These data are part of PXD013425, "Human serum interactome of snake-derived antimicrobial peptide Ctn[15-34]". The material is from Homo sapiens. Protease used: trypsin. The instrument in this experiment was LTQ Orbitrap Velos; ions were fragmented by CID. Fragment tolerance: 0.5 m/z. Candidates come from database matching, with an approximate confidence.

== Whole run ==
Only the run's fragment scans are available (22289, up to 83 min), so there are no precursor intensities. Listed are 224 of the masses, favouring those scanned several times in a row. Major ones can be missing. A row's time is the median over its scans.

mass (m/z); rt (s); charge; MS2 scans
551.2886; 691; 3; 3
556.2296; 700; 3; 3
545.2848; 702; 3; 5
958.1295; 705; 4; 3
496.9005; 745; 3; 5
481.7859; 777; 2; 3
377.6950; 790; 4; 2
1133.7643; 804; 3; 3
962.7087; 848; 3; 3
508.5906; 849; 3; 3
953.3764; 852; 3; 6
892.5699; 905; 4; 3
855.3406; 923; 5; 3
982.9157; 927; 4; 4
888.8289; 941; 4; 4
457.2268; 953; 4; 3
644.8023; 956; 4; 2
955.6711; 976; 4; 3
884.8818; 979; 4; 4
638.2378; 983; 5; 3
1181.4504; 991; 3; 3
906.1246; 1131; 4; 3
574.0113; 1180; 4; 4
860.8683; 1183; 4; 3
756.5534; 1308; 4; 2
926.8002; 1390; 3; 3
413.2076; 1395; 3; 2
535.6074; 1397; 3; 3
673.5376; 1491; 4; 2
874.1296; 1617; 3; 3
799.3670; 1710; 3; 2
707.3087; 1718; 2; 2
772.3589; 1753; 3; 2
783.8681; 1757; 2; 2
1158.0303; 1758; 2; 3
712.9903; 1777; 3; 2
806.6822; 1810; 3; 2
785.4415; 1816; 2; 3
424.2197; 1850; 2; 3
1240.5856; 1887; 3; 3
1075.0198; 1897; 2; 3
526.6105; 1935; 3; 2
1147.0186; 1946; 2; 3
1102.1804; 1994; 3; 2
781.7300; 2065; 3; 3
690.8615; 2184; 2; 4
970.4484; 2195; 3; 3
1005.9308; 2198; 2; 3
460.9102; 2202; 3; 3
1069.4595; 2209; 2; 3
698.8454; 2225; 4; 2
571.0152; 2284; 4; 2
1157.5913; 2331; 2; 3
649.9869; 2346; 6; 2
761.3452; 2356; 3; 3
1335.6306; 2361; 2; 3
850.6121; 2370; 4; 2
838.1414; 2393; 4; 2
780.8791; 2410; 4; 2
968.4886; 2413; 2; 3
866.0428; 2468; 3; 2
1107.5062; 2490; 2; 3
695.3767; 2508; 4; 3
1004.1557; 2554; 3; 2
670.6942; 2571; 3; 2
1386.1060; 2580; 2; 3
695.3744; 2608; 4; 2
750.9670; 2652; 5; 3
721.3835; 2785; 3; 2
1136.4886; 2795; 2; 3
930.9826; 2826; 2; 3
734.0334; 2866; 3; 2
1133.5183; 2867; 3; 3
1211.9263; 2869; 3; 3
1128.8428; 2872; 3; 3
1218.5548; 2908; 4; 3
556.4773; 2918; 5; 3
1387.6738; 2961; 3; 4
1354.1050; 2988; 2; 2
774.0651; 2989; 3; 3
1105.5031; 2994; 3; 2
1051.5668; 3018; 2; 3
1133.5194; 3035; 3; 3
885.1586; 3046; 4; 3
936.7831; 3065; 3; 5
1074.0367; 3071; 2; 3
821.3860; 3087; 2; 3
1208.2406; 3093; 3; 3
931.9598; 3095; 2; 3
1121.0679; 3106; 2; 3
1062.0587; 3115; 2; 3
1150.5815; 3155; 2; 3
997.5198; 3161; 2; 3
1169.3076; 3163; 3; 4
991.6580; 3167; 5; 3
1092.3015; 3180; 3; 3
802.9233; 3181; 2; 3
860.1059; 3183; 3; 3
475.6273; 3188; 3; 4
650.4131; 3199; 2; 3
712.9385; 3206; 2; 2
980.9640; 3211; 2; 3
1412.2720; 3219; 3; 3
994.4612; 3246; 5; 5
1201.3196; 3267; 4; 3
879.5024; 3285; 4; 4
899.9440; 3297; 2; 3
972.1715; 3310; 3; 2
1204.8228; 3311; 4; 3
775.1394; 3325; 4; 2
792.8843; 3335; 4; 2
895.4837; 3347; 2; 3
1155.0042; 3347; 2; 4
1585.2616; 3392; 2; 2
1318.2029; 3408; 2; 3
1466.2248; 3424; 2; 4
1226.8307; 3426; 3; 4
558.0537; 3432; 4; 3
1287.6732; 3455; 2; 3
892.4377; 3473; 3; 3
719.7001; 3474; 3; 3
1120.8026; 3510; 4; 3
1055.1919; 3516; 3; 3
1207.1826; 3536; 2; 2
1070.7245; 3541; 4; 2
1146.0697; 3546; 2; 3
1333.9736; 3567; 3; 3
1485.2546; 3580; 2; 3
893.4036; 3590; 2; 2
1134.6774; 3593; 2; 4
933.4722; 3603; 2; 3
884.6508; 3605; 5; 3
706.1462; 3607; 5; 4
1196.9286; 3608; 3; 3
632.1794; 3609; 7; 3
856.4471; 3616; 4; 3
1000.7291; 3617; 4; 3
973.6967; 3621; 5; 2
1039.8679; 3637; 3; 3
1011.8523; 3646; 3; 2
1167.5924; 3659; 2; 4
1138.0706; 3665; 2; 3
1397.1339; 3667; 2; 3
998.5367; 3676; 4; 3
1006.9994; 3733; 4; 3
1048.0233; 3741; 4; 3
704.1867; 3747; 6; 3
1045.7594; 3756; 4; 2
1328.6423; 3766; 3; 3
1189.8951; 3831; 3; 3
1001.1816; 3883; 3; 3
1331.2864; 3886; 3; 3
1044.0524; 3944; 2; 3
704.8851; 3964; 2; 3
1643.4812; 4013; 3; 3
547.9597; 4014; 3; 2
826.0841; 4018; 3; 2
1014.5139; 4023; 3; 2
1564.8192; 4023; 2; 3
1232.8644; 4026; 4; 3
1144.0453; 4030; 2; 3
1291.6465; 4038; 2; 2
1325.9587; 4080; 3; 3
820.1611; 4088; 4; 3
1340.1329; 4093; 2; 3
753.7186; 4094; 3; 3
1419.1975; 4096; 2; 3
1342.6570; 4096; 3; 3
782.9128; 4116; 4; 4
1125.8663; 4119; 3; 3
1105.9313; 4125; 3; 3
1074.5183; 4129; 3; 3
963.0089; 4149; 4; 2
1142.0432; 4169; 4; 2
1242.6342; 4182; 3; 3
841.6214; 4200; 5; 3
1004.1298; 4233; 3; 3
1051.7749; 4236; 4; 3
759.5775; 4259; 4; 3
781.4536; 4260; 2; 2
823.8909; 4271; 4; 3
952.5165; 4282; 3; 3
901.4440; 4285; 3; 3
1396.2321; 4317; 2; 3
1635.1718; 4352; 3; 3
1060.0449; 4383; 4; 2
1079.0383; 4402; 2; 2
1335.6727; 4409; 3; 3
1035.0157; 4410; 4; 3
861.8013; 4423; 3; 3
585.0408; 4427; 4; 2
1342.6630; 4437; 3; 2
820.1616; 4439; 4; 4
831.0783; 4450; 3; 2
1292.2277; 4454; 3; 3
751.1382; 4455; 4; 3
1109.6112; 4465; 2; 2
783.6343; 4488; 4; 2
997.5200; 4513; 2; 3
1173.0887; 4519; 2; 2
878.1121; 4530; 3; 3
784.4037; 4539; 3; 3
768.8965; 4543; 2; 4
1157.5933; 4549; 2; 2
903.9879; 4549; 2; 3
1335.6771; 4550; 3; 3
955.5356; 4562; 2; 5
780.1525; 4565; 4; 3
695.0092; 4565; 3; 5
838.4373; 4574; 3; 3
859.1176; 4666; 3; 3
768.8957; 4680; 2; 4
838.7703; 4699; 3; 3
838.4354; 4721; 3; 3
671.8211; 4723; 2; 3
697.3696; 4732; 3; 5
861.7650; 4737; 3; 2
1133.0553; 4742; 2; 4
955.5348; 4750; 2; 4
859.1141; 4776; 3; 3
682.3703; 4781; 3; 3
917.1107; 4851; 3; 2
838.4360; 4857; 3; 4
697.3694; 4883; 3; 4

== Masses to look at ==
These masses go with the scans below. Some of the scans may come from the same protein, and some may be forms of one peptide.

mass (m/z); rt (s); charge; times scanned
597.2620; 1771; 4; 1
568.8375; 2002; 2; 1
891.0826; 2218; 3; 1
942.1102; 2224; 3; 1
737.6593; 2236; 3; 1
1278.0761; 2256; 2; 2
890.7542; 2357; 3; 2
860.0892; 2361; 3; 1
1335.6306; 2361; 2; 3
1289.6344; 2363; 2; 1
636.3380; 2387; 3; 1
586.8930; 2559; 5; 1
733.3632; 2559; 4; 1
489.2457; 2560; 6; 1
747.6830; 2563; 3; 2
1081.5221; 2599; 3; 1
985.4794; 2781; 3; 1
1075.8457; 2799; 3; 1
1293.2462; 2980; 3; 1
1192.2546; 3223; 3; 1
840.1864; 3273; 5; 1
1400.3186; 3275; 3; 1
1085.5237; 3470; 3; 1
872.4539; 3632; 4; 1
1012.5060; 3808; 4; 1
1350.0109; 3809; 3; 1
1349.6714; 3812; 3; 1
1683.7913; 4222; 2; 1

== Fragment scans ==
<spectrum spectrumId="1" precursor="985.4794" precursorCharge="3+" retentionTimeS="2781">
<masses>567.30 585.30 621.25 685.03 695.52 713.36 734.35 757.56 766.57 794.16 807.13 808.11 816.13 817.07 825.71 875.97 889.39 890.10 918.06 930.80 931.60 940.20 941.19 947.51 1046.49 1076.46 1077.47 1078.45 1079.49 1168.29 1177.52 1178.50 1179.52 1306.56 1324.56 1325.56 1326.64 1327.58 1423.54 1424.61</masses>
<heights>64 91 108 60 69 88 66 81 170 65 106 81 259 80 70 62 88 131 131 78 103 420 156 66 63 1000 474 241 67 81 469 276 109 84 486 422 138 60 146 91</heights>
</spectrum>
Putative IDs:
1. EVKVEKPTADAEAYVFTPNMIC[+57.0215]AGGEK (0.90)
Fragment assignments:
621.25,y6
734.35,y7
1076.46,y10
1177.52,y11
1324.56,y12
1423.54,y13
794.16,y14++
585.30,b5
713.36,b6
685.03,b13++
766.57,b14++
816.13,b15++
889.39,b16++
940.20,b17++
1306.56,y12-H2O
567.30,b5-H2O
695.52,b6-H2O
757.56,b14-H2O++
807.13,b15-H2O++
1077.47,y10 M+1
1178.50,y11 M+1
1325.56,y12 M+1
1424.61,y13 M+1

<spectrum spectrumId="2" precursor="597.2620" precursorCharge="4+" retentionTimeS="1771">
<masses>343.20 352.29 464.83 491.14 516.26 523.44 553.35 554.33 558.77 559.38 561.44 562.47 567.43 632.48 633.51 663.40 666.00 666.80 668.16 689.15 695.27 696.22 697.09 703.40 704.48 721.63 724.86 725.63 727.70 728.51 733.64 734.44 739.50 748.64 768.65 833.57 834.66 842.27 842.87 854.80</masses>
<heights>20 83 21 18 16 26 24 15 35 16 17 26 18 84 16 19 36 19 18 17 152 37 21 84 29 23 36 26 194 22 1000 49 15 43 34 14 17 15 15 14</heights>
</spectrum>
Putative IDs:
1. GMDSC[+57.0215]KGDSGGAFAVQDPN[+0.9840]DKTK (0.95)
Fragment assignments:
703.40,y6
352.29,y6++
523.44,y9++
558.77,y10++
632.48,y11++
724.86,y14++
768.65,y15++
695.27,y20+++
733.64,y21+++
562.47,b12++
553.35,b12-H2O++
727.70,y21-H2O+++ or y21-NH3+++
704.48,y6 M+1

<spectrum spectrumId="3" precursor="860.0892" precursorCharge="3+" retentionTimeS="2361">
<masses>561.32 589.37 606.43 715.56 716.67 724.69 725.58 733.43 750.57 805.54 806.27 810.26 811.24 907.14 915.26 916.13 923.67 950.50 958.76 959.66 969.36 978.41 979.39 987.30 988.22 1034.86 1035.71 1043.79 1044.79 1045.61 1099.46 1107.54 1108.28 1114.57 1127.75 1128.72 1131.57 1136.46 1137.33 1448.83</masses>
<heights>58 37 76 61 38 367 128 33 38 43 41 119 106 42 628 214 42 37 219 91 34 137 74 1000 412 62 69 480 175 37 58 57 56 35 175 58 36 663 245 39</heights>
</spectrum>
Putative IDs:
1. FC[+57.0215]GQLGSPLGNPPGKKEFMSQGNK (0.90)
Fragment assignments:
724.69,y13++
810.26,y15++
915.26,y17++
958.76,y18++
987.30,y19++
1043.79,y20++
1107.54,y21++
1136.46,y22++
1131.57,b11
715.56,y13-H2O++
589.37,b5-NH3
1114.57,b11-NH3
978.41,y19-H2O++ or y19-NH3++

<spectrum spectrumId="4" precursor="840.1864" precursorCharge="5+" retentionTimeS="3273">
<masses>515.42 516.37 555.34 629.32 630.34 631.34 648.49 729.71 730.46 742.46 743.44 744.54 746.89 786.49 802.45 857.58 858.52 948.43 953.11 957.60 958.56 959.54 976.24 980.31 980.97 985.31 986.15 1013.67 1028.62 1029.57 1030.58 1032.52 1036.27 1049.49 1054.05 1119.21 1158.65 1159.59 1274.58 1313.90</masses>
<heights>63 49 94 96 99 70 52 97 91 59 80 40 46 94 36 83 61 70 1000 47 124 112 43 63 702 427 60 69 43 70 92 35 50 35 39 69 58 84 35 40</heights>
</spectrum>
Putative IDs:
1. FLEPFDIDDHQQVHC[+57.0215]PYDQLQIYAN[+0.9840]GKNIGEFC[+57.0215]GK (0.65)
2. FLEPFDIDDHQQVHC[+57.0215]PYDQLQIYANGKN[+0.9840]IGEFC[+57.0215]GK (0.05)
The doubt is over which residue is modified.
Fragment assignments (best match):
555.34,y10++
648.49,y12++
729.71,y13++
786.49,y14++
1028.62,y18++
1158.65,y20++
743.44,b12++
1313.90,b21++
980.97,b16-H2O++

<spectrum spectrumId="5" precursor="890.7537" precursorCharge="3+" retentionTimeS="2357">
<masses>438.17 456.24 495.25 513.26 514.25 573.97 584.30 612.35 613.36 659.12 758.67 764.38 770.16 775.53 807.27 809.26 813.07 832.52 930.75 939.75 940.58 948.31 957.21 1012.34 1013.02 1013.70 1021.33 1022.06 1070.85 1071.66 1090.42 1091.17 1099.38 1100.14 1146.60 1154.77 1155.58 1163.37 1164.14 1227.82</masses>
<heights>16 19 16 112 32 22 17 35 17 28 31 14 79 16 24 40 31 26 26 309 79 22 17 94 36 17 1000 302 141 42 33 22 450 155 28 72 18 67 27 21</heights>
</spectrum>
Putative IDs:
1. ESEQGVYTC[+57.0215]TAQGIWKNEQKGEK (0.99)
Fragment assignments:
832.52,y7
1146.60,y9
573.97,y9++
659.12,y11++
758.67,y13++
809.26,y14++
939.75,y16++
1021.33,y17++
1070.85,y18++
1099.38,y19++
1163.37,y20++
1227.82,y21++
513.26,b5-H2O
612.35,b6-H2O
1012.34,y17-H2O++ or y17-NH3++
613.36,b6-H2O M+1

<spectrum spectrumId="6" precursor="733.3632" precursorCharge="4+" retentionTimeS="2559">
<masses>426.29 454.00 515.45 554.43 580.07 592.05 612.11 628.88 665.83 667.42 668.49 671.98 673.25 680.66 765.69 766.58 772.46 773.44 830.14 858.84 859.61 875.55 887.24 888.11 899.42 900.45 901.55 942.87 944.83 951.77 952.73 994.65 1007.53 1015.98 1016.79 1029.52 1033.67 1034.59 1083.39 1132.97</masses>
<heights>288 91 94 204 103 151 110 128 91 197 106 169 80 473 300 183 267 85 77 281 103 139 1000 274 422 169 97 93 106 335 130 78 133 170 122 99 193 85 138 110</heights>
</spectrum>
Putative IDs:
1. VGDRNTEQEEGGEAVHEVEVVIKHNR (0.99)
Fragment assignments:
426.29,y3
554.43,y4
667.42,y5
766.58,y6
994.65,y8
612.11,y10++
680.66,y11++
765.69,y13++
830.14,y14++
858.84,y15++
887.24,y16++
592.05,y16+++
951.77,y17++
1015.98,y18++
944.83,y25+++
772.46,b7
1029.52,b9
515.45,b9++
580.07,b10++
1033.67,b19++
1083.39,b20++
668.49,y5 M+1
773.44,b7 M+1

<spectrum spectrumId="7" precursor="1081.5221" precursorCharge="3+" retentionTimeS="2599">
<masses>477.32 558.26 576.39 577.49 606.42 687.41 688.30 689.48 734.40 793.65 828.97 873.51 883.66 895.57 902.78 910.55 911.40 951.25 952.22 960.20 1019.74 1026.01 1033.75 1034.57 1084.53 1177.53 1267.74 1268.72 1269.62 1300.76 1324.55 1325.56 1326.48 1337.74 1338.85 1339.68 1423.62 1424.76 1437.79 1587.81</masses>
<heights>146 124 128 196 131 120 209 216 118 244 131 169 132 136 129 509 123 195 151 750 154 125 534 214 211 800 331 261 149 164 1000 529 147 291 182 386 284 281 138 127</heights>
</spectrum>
Compared with scan 1, the neutral mass is about 288.13 Da heavier. Shared peaks include that scan's y7, y11, y12 and y13. Shifted by that mass, divided by the ion's charge: that scan's b5 to 873.51 (b7 here), b13++ to 828.97 (b15++ here), b14++ to 910.55 (b16++ here), b15++ to 960.20 (b17++ here), b16++ to 1033.75 (b18++ here).
Putative IDs:
1. C[+57.0215]KEVKVEKPTADAEAYVFTPNMIC[+57.0215]AGGEK (0.90)
Fragment assignments:
734.40,y7
1177.53,y11
1324.55,y12
1423.62,y13
873.51,b7
828.97,b15++
910.55,b16++
960.20,b17++
1033.75,b18++
689.48,b18+++
1084.53,b19++
1325.56,y12 M+1
1424.76,y13 M+1

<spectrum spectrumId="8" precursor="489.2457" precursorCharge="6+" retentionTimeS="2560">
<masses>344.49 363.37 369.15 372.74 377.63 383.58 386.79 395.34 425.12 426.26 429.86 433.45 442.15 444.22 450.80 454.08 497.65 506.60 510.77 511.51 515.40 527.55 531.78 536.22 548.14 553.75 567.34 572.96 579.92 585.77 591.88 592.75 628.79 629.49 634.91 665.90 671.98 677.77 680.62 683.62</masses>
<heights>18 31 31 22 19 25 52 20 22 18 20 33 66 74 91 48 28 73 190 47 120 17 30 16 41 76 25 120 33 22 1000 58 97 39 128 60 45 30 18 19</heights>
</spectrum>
Putative IDs:
1. VGDRNTEQEEGGEAVHEVEVVIKHNR (0.90)
Fragment assignments:
510.77,y13+++
572.96,y15+++
591.88,y16+++
634.91,y17+++
450.80,b8++
515.40,b9++

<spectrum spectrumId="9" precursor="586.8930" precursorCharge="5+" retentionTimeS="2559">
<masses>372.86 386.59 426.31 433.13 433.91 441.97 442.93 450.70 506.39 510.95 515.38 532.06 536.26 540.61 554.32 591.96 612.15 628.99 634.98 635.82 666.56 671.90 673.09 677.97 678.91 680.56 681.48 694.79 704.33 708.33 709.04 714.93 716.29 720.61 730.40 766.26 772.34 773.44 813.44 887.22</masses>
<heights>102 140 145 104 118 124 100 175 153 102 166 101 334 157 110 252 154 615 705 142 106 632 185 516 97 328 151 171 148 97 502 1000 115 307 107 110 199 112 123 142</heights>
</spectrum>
The same neutral mass as scan 8, at another charge and at about the same time. Recurring here: that scan's b8++, b9++ and y17+++.
Putative IDs:
1. VGDRNTEQEEGGEAVHEVEVVIKHNR (0.90)
Fragment assignments:
426.31,y3
554.32,y4
680.56,y11++
634.98,y17+++
677.97,y18+++
720.61,y19+++
772.34,b7
450.70,b8++
515.38,b9++
536.26,y4-H2O
887.22,y16++ or y23+++
773.44,b7 M+1

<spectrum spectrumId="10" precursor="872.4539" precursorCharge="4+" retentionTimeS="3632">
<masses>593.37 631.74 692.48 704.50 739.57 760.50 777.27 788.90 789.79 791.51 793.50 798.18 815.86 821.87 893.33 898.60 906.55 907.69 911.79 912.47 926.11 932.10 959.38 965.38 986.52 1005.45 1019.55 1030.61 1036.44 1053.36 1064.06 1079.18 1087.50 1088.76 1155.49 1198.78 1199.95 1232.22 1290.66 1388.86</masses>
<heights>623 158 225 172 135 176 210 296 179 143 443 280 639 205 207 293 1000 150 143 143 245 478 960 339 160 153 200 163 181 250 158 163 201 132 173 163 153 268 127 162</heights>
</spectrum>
Putative IDs:
1. LFGEVTSPLFPKPYPNNFETTTVITVPTGYR at M+1 (0.35)
2. LFGEVTSPLFPKPYPNN[+0.9840]FETTTVITVPTGYR (0.10)
3. LFGEVTSPLFPKPYPN[+0.9840]NFETTTVITVPTGYR (0.10)
Fragment assignments (best match):
593.37,y5
692.48,y6
793.50,y7
906.55,y8
1005.45,y9
788.90,b14++
1088.76,y10-H2O
1232.22,b22-H2O++
1388.86,b25-H2O++
1290.66,b23++ or y12-H2O
907.69,y8 M+1

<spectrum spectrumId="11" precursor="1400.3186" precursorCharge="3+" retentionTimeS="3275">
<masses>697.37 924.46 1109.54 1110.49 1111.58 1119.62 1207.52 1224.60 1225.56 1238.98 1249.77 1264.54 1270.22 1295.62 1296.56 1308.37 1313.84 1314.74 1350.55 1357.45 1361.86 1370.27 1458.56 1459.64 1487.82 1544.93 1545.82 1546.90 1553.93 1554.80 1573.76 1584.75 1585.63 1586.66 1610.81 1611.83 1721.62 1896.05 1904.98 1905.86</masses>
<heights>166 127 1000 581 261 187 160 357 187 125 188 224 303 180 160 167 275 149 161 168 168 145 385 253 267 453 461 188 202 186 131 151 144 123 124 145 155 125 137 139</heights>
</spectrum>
Putative IDs:
1. FLEPFDIDDHQQVHC[+57.0215]PYDQLQIYAN[+0.9840]GKNIGEFC[+57.0215]GK at M+2 (0.85)
Fragment assignments:
697.37,y6
924.46,y8
1109.54,y10
1224.60,y11
1295.62,y12
1458.56,y13
1238.98,y21++
1610.81,y27++
1270.22,y32+++
1584.75,b13
1249.77,b20++
1313.84,b21++
1370.27,b22++
1544.93,b25++
1207.52,y11-NH3
1110.49,y10 M+1
1225.56,y11 M+1
1296.56,y12 M+1
1459.64,y13 M+1
1585.63,b13 M+1

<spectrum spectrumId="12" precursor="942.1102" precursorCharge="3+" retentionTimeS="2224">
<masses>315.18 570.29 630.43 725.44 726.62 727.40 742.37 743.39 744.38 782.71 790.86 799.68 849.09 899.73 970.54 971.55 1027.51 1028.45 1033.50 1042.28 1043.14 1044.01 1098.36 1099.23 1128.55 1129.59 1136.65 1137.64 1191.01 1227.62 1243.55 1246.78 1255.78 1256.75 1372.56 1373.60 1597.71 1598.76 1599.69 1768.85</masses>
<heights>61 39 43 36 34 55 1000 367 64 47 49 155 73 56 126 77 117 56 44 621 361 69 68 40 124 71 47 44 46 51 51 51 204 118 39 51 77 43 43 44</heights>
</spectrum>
Putative IDs:
1. LRYHGDPMPC[+57.0215]PKEDTPNSVWEPAK (0.99)
Fragment assignments:
315.18,y3
630.43,y5
1027.51,y9
1128.55,y10
1243.55,y11
1372.56,y12
1597.71,y14
799.68,y14++
1042.28,y18++
570.29,b4
742.37,b6
970.54,b8
1227.62,b10
849.09,b14++
1191.01,b20++
1255.78,b21++
1246.78,b21-H2O++
743.39,b6 M+1
971.55,b8 M+1
1028.45,y9 M+1
1129.59,y10 M+1
1598.76,y14 M+1

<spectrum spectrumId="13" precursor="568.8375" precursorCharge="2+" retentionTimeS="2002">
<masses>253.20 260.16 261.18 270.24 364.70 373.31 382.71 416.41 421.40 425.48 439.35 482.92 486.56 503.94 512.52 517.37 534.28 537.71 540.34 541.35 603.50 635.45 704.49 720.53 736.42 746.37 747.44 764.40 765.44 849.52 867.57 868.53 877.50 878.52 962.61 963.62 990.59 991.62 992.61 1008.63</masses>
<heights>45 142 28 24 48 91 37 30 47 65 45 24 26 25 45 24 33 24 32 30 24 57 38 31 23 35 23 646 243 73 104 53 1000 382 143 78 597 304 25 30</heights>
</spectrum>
Putative IDs:
1. LRYTTEIIK (0.99)
Fragment assignments:
260.16,y2
373.31,y3
603.50,y5
704.49,y6
867.57,y7
512.52,y8++
270.24,b2
534.28,b4
635.45,b5
764.40,b6
877.50,b7
990.59,b8
253.20,b2-NH3
517.37,b4-NH3
746.37,b6-H2O
736.42,a6
962.61,a8
765.44,b6 M+1
868.53,y7 M+1
878.52,b7 M+1
991.62,b8 M+1

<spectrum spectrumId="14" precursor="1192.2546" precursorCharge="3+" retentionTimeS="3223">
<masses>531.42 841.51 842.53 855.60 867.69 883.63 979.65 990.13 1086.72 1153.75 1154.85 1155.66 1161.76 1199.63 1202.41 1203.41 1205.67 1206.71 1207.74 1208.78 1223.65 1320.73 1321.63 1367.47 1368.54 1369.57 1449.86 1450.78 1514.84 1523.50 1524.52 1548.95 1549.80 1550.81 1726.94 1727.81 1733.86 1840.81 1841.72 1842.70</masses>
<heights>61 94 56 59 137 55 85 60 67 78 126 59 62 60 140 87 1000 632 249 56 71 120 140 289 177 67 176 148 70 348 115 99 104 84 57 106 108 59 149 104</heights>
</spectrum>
Putative IDs:
1. LKC[+57.0215]QPVDC[+57.0215]GIPESIEN[+0.9840]GKVEDPESTLFGSVIR (0.80)
Fragment assignments:
531.42,y5
979.65,y9
1205.67,y11
1320.73,y12
1449.86,y13
1548.95,y14
1733.86,y16
867.69,y16++
1202.41,y22++
1367.47,y25++
1523.50,y28++
841.51,b7
1726.94,b15
1841.72,b16
1153.75,b10-H2O
842.53,b7 M+1
1206.71,y11 M+1
1450.78,y13 M+1
1549.80,y14 M+1
1842.70,b16 M+1

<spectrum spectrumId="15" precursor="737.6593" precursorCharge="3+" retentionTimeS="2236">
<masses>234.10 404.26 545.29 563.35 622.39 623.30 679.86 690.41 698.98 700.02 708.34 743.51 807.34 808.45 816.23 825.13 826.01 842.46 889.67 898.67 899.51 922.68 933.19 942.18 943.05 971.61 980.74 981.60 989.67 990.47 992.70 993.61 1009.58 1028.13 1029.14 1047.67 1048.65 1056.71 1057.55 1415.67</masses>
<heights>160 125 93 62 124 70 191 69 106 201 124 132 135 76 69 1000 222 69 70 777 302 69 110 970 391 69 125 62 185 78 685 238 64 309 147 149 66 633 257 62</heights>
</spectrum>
Putative IDs:
1. VGATSFYSTC[+57.0215]QSN[+0.9840]GKWSN[+0.9840]SK (0.95)
Fragment assignments:
234.10,y2
622.39,y5
807.34,y7
404.26,y7++
1009.58,y9
700.02,y12++
743.51,y13++
825.13,y14++
898.67,y15++
942.18,y16++
992.70,y17++
1028.13,y18++
1056.71,y19++
563.35,b6
989.67,b18++
679.86,y18-H2O+++
1047.67,y19-H2O++
545.29,b6-H2O
708.34,b7-H2O
933.19,y16-H2O++ or y16-NH3++
980.74,b18-H2O++ or b18-NH3++
808.45,y7 M+1

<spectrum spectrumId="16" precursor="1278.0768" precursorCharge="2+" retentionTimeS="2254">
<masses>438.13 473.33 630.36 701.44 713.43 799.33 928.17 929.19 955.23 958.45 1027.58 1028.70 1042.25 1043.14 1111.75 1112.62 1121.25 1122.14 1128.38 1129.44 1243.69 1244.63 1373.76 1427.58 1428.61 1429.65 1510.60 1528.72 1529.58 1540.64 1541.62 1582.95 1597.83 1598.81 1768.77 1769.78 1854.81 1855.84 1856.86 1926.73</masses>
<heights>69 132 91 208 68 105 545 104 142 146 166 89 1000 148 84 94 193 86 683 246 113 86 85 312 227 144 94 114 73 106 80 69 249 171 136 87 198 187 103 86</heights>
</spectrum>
Relative to scan 12, this peptide measures about 269.17 Da lighter. Shared peaks include that scan's y5, y9, y11, y14 and y18++. Shifted by that mass, divided by the ion's charge: scan 12's b6 to 473.33 (b4 here), b8 to 701.44 (b6 here), b10 to 958.45 (b8 here), b21++ to 1121.25 (b19++ here).
Putative IDs:
1. YHGDPMPC[+57.0215]PKEDTPNSVWEPAK (0.90)
Fragment assignments:
630.36,y5
1027.58,y9
1243.69,y11
1597.83,y14
1854.81,y16
928.17,y16++
1042.25,y18++
1128.38,y20++
473.33,b4
701.44,b6
958.45,b8
1427.58,b12
1528.72,b13
1121.25,b19++
1510.60,b13-H2O
799.33,y14++ or y7-NH3
1028.70,y9 M+1
1244.63,y11 M+1
1428.61,b12 M+1
1529.58,b13 M+1
1598.81,y14 M+1
1855.84,y16 M+1

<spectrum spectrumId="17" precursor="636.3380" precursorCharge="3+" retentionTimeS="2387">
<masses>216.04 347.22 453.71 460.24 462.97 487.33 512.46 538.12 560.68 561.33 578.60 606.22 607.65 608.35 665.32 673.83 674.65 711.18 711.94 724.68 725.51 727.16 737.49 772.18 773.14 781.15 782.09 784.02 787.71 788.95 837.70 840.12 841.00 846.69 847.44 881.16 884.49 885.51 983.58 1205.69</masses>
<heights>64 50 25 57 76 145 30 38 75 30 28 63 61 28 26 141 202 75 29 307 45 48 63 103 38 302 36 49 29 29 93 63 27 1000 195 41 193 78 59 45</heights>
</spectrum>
Putative IDs:
1. SKMLTPEHVFIHPGWK (0.99)
Fragment assignments:
487.33,y4
737.49,y6
884.49,y7
983.58,y8
673.83,y11++
724.68,y12++
781.15,y13++
846.69,y14++
216.04,b2
347.22,b3
460.24,b4
561.33,b5
462.97,b8++
512.46,b9++
711.18,b12++
881.16,b15++
772.18,y13-H2O++
837.70,y14-H2O++
885.51,y7 M+1

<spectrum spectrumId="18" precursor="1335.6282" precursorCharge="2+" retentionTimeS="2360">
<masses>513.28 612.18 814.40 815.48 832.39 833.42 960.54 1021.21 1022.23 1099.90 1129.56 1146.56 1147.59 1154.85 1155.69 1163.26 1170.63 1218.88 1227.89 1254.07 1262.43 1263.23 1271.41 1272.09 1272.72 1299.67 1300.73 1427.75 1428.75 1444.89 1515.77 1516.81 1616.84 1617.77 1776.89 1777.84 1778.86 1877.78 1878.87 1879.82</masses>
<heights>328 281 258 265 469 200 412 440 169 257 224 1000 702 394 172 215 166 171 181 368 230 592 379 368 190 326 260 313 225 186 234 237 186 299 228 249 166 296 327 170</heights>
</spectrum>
Same neutral mass as scan 5, in a different charge state and at about the same time. Recurring here: scan 5's y7, y9, y17++, y20++ and y21++.
Putative IDs:
1. ESEQGVYTC[+57.0215]TAQGIWKNEQKGEK (0.99)
Fragment assignments:
832.39,y7
960.54,y8
1146.56,y9
1444.89,y12
1515.77,y13
1616.84,y14
1776.89,y15
1877.78,y16
1021.21,y17++
1163.26,y20++
1227.89,y21++
1271.41,y22++
814.40,y7-H2O
1129.56,y9-NH3
1299.67,y11-NH3
1427.75,y12-NH3
513.28,b5-H2O
612.18,b6-H2O
833.42,y7 M+1
1147.59,y9 M+1
1300.73,y11-NH3 M+1
1428.75,y12-NH3 M+1
1516.81,y13 M+1
1777.84,y15 M+1
1878.87,y16 M+1

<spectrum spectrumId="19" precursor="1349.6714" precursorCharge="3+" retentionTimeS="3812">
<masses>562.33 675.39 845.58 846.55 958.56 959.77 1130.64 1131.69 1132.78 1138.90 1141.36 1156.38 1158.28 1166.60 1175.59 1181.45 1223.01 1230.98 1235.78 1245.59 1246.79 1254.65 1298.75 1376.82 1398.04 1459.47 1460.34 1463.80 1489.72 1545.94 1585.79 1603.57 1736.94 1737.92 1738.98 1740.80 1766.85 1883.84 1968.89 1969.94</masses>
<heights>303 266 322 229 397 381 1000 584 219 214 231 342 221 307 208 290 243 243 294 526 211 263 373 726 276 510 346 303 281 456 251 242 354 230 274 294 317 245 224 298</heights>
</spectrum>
Putative IDs:
1. LKDPVKMGPTVSPIC[+57.0215]LPGTSSDYNLMDGDLGLISGWGR (0.90)
Fragment assignments:
562.33,y5
675.39,y6
845.58,y8
958.56,y9
1130.64,y11
1245.59,y12
1376.82,y13
1489.72,y14
1766.85,y16
1968.89,y18
1156.38,y22++
1398.04,y26++
1230.98,y35+++
1166.60,b11
1463.80,b14
1736.94,b16
1141.36,b22++
1223.01,b23++
1459.47,b27++
1585.79,y15-H2O
1738.98,y33-H2O++
1235.78,b12-H2O
1131.69,y11 M+1
1246.79,y12 M+1
1737.92,b16 M+1
1969.94,y18 M+1

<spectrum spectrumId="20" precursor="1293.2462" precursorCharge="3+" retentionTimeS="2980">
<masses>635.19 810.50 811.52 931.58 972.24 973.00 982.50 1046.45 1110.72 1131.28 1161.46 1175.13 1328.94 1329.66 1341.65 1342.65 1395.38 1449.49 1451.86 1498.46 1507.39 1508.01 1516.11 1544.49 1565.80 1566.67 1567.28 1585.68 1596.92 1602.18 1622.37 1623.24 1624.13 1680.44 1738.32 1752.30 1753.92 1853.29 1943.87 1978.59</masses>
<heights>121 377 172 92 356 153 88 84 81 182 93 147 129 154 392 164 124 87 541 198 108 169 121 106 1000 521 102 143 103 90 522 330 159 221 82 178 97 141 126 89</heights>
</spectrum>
Putative IDs:
1. LSSSFIITQNMFC[+57.0215]AGYDTKQEDAC[+57.0215]QGDSGGPHVTR (0.90)
Fragment assignments:
810.50,y8
982.50,y10
1110.72,y11
1341.65,y13
1585.68,y15
972.24,y18++
1175.13,y22++
1328.94,y24++
1565.80,y28++
1622.37,y29++
635.19,b6
1752.30,b32++ or y31++
811.52,y8 M+1
1342.65,y13 M+1

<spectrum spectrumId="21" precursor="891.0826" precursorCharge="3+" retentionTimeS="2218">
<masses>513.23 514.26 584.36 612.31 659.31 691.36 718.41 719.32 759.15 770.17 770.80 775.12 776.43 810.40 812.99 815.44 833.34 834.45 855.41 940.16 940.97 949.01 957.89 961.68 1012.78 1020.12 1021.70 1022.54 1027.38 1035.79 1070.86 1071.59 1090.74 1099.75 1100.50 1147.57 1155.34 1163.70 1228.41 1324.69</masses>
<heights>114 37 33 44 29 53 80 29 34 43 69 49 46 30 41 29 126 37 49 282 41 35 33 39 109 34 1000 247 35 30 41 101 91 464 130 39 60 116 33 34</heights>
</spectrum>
Relative to scan 5, this peptide measures about 0.99 Da heavier. Shared peaks include that scan's y11++, y13++, y16++, y17++, y19++ and y20++.
Putative IDs:
1. ESEQGVYTC[+57.0215]TAQGIWKN[+0.9840]EQKGEK (0.50)
2. ESEQGVYTC[+57.0215]TAQGIWKNEQ[+0.9840]KGEK (0.45)
The doubt is over which residue is modified.
Fragment assignments (best match):
718.41,y6
833.34,y7
961.68,y8
1147.57,y9
659.31,y11++
759.15,y13++
940.16,y16++
1021.70,y17++
1099.75,y19++
1163.70,y20++
1228.41,y21++
815.44,y7-H2O
1090.74,y19-H2O++
513.23,b5-H2O
612.31,b6-H2O
1012.78,y17-H2O++ or y17-NH3++
719.32,y6 M+1
834.45,y7 M+1

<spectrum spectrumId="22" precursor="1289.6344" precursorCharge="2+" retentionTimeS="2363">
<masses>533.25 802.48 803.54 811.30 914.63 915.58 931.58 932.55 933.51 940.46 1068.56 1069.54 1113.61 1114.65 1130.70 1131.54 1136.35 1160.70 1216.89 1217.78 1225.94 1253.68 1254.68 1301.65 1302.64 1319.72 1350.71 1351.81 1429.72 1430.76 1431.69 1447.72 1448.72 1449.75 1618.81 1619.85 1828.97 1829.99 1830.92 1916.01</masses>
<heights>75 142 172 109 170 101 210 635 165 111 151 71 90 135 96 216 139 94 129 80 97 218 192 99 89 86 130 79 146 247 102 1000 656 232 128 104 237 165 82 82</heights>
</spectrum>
Putative IDs:
1. FC[+57.0215]GQLGSPLGNPPGKKEFMSQGNK (0.99)
Fragment assignments:
533.25,y5
811.30,y7
940.46,y8
1068.56,y9
1253.68,y11
1350.71,y12
1447.72,y13
1618.81,y15
1828.97,y17
1916.01,y18
1136.35,y22++
1131.54,b11
1429.72,y13-H2O
1430.76,y13-NH3
1113.61,b11-H2O
1114.65,b11-NH3
932.55,a9
1069.54,y9 M+1
1254.68,y11 M+1
1351.81,y12 M+1
1431.69,y13-NH3 M+1
1448.72,y13 M+1
1619.85,y15 M+1
1829.99,y17 M+1

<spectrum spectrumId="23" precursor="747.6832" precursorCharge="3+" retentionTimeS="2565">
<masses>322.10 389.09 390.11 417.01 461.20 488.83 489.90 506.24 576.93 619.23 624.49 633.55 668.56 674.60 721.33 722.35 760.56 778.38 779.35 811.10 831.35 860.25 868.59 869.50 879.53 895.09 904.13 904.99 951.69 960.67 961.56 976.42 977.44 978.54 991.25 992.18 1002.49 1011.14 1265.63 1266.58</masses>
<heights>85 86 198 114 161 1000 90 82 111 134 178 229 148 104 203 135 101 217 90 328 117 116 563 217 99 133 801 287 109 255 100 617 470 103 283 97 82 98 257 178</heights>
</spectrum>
Putative IDs:
1. GYTLADN[+0.9840]GKAC[+57.0215]IPTGPYPC[+57.0215]GK (0.90)
Fragment assignments:
461.20,y4
721.33,y6
778.38,y7
879.53,y8
976.42,y9
488.83,y9++
811.10,y15++
868.59,y16++
904.13,y17++
960.67,y18++
1011.14,y19++
674.60,y19+++
322.10,b3
506.24,b5
576.93,b11++
1265.63,b12
633.55,b12++
895.09,y17-H2O++
951.69,y18-H2O++
624.49,b12-H2O++
779.35,y7 M+1
977.44,y9 M+1
1266.58,b12 M+1

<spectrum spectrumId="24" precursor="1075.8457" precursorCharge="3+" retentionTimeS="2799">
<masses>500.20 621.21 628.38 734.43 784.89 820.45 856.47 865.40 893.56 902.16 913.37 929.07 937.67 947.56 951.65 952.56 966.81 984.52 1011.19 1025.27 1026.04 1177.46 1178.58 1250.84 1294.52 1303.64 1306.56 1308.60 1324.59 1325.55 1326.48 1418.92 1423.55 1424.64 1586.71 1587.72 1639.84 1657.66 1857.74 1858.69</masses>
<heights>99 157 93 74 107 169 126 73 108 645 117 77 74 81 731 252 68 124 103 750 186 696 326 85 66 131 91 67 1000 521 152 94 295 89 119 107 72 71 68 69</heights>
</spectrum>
Against scan 7, the neutral mass is about 17.03 Da lighter. The peaks in common include scan 7's y7, y11, y12 and y13. Shifted by that mass, divided by the ion's charge: that scan's b7 to 856.47, b16++ to 902.16, b17++ to 951.65, b18++ to 1025.27.
Putative IDs:
1. C[+39.9949]KEVKVEKPTADAEAYVFTPNMIC[+57.0215]AGGEK (0.70)
Fragment assignments:
621.21,y6
734.43,y7
865.40,y8
1177.46,y11
1324.59,y12
1423.55,y13
1586.71,y14
1657.66,y15
1857.74,y17
500.20,b4
628.38,b5
856.47,b7
984.52,b8
1639.84,b15
902.16,b16++
951.65,b17++
1025.27,b18++
1303.64,b23++
1418.92,b25++
1306.56,y12-H2O
784.89,b14++ or y14-H2O++
820.45,b15++ or y15-H2O++
1178.58,y11 M+1
1325.55,y12 M+1
1424.64,y13 M+1
1587.72,y14 M+1
1858.69,y17 M+1

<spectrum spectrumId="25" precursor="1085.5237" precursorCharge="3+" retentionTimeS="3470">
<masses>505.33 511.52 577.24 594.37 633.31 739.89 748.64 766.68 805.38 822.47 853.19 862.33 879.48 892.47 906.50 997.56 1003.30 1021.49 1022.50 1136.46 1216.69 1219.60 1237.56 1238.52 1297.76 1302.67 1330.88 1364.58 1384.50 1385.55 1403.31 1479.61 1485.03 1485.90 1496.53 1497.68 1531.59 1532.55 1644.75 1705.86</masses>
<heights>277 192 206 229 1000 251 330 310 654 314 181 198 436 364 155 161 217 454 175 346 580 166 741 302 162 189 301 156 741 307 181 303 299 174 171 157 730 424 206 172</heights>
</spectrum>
Putative IDs:
1. QRPPDLDTSSNAVDLLFFTDESGDSRGWK at M+1 (0.95)
Fragment assignments:
633.31,y5
805.38,y7
892.47,y8
1021.49,y9
511.52,y9++
1136.46,y10
1237.56,y11
1384.50,y12
1531.59,y13
1644.75,y14
879.48,y15++
1216.69,y22++
1330.88,y24++
1485.03,y27++
594.37,b5
822.47,b7
862.33,b16++
1219.60,y11-H2O
577.24,b5-NH3
906.50,b8-NH3
1364.58,b13-NH3
739.89,b14-H2O++
1705.86,b16-NH3
853.19,b16-H2O++
748.64,y20+++ or b14++
1022.50,y9 M+1
1238.52,y11 M+1
1385.55,y12 M+1
1532.55,y13 M+1

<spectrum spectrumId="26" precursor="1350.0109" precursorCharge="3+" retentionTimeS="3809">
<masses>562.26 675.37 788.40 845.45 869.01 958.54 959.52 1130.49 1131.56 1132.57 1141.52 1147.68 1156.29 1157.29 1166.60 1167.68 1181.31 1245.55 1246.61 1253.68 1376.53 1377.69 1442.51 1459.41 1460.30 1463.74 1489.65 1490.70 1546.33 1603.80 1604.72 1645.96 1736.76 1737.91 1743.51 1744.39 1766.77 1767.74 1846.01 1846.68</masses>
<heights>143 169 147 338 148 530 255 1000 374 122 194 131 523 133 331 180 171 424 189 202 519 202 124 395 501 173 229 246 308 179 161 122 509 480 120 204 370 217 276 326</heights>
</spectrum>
Putative IDs:
1. LKDPVKMGPTVSPIC[+57.0215]LPGTSSDYNLMDGDLGLISGWGR at M+1 (0.90)
Fragment assignments:
562.26,y5
675.37,y6
788.40,y7
845.45,y8
958.54,y9
1130.49,y11
1245.55,y12
1376.53,y13
1489.65,y14
1603.80,y15
1766.77,y16
1156.29,y22++
1490.70,y28++
1846.01,y35++
1166.60,b11
1253.68,b12
1463.74,b14
1736.76,b16
869.01,b16++
1141.52,b22++
1459.41,b27++
1743.51,b33++
959.52,y9 M+1
1131.56,y11 M+1
1167.68,b11 M+1
1246.61,y12 M+1
1377.69,y13 M+1
1604.72,y15 M+1
1737.91,b16 M+1
1767.74,y16 M+1

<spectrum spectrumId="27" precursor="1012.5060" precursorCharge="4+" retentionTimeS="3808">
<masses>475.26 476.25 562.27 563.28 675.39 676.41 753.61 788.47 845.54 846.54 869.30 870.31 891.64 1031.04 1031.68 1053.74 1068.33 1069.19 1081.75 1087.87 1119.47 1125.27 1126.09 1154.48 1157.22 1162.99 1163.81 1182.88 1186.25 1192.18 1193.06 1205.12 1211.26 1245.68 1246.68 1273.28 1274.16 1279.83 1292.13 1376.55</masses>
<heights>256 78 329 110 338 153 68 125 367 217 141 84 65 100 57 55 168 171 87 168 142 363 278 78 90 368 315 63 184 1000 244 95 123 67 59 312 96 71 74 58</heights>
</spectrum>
The same neutral mass as scan 19, at another charge and at about the same time. Recurring here: scan 19's y5, y6, y8, y12 and y13.
Putative IDs:
1. LKDPVKMGPTVSPIC[+57.0215]LPGTSSDYNLMDGDLGLISGWGR (0.90)
Fragment assignments:
475.26,y4
562.27,y5
675.39,y6
788.47,y7
845.54,y8
1245.68,y12
1376.55,y13
869.30,b16++
1279.83,b24++
1068.33,b30+++
1125.27,b32+++
1162.99,b33+++
1031.04,b20-H2O++
476.25,y4 M+1
563.28,y5 M+1
676.41,y6 M+1
846.54,y8 M+1
1246.68,y12 M+1

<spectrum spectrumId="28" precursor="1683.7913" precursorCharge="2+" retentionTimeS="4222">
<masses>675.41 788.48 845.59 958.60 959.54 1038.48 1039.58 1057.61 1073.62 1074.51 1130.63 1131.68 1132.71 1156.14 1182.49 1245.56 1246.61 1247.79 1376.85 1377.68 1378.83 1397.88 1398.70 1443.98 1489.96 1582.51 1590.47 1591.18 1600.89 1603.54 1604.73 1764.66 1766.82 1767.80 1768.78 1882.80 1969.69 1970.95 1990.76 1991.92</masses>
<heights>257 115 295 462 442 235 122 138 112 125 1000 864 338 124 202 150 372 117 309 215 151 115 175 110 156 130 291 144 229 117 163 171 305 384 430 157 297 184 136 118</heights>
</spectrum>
Relative to scan 19, this peptide measures about 680.42 Da lighter. The peaks in common include scan 19's y9, y11, y12, y13, y14, y16, y22++ and y26++.
Putative IDs:
1. MGPTVSPIC[+57.0215]LPGTSSDYNLMDGDLGLISGWGR (0.90)
Fragment assignments:
675.41,y6
788.48,y7
845.59,y8
958.60,y9
1073.62,y10
1130.63,y11
1245.56,y12
1376.85,y13
1489.96,y14
1603.54,y15
1766.82,y16
1156.14,y22++
1397.88,y26++
1398.70,b14
1600.89,b16
1990.76,b19
1038.48,b10-H2O
1182.49,a12
1039.58,b10-H2O M+1
1131.68,y11 M+1
1377.68,y13 M+1
1767.80,y16 M+1
1991.92,b19 M+1

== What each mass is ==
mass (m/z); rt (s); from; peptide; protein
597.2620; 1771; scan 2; GMDSC[+57.0215]KGDSGGAFAVQDPN[+0.9840]DKTK; C1S
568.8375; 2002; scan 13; LRYTTEIIK; C1R
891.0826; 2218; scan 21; ESEQGVYTC[+57.0215]TAQGIWKN[+0.9840]EQKGEK (site uncertain); C1R
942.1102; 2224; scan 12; LRYHGDPMPC[+57.0215]PKEDTPNSVWEPAK; C1S
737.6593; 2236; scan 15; VGATSFYSTC[+57.0215]QSN[+0.9840]GKWSN[+0.9840]SK; C1S
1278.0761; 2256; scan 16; YHGDPMPC[+57.0215]PKEDTPNSVWEPAK; C1S
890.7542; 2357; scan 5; ESEQGVYTC[+57.0215]TAQGIWKNEQKGEK; C1R
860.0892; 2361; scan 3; FC[+57.0215]GQLGSPLGNPPGKKEFMSQGNK; C1R
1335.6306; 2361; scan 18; ESEQGVYTC[+57.0215]TAQGIWKNEQKGEK; C1R
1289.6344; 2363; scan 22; FC[+57.0215]GQLGSPLGNPPGKKEFMSQGNK; C1R
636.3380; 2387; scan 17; SKMLTPEHVFIHPGWK; C1S
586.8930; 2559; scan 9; VGDRNTEQEEGGEAVHEVEVVIKHNR; F10
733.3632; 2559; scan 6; VGDRNTEQEEGGEAVHEVEVVIKHNR; F10
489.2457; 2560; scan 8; VGDRNTEQEEGGEAVHEVEVVIKHNR; F10
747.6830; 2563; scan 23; GYTLADN[+0.9840]GKAC[+57.0215]IPTGPYPC[+57.0215]GK; F10
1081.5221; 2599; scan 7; C[+57.0215]KEVKVEKPTADAEAYVFTPNMIC[+57.0215]AGGEK; C1S
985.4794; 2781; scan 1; EVKVEKPTADAEAYVFTPNMIC[+57.0215]AGGEK; C1S
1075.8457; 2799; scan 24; C[+39.9949]KEVKVEKPTADAEAYVFTPNMIC[+57.0215]AGGEK (uncertain); C1S, if the peptide is right
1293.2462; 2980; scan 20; LSSSFIITQNMFC[+57.0215]AGYDTKQEDAC[+57.0215]QGDSGGPHVTR; F10
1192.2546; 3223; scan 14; LKC[+57.0215]QPVDC[+57.0215]GIPESIEN[+0.9840]GKVEDPESTLFGSVIR (uncertain); C1S, if the peptide is right
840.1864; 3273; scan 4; FLEPFDIDDHQQVHC[+57.0215]PYDQLQIYAN[+0.9840]GKNIGEFC[+57.0215]GK (uncertain); C1R, if the peptide is right
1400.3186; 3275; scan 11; FLEPFDIDDHQQVHC[+57.0215]PYDQLQIYAN[+0.9840]GKNIGEFC[+57.0215]GK at M+2; C1R
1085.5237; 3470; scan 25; QRPPDLDTSSNAVDLLFFTDESGDSRGWK at M+1; C1R
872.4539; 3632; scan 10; LFGEVTSPLFPKPYPNNFETTTVITVPTGYR at M+1 (only a guess); C1R, if the peptide is right
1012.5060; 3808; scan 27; LKDPVKMGPTVSPIC[+57.0215]LPGTSSDYNLMDGDLGLISGWGR; C1S
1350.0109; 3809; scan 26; LKDPVKMGPTVSPIC[+57.0215]LPGTSSDYNLMDGDLGLISGWGR at M+1; C1S
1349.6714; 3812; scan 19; LKDPVKMGPTVSPIC[+57.0215]LPGTSSDYNLMDGDLGLISGWGR; C1S
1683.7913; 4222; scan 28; MGPTVSPIC[+57.0215]LPGTSSDYNLMDGDLGLISGWGR; C1S

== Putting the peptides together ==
- Scans 1, 2, 7, 12, 15, 16, 17, 19, 26, 27 and 28: 9 peptides of Complement C1s subcomponent (C1S, P09871). These scans cover residues 285-308, 332-351, 500-515, 535-572 and 595-646 of its 688 residues. Scans 14 and 24 may belong here too.
- Scans 3, 5, 11, 13, 18, 21, 22 and 25: 5 peptides of Complement C1r subcomponent (C1R, P00736). These scans cover residues 88-111, 236-308 and 421-443 of its 705 residues. Scans 4 and 10 may belong here too.
- Scans 6, 8, 9, 20 and 23: 3 peptides of Coagulation factor X (F10, P00742). These scans cover residues 154-174, 288-313 and 392-426 of its 488 residues.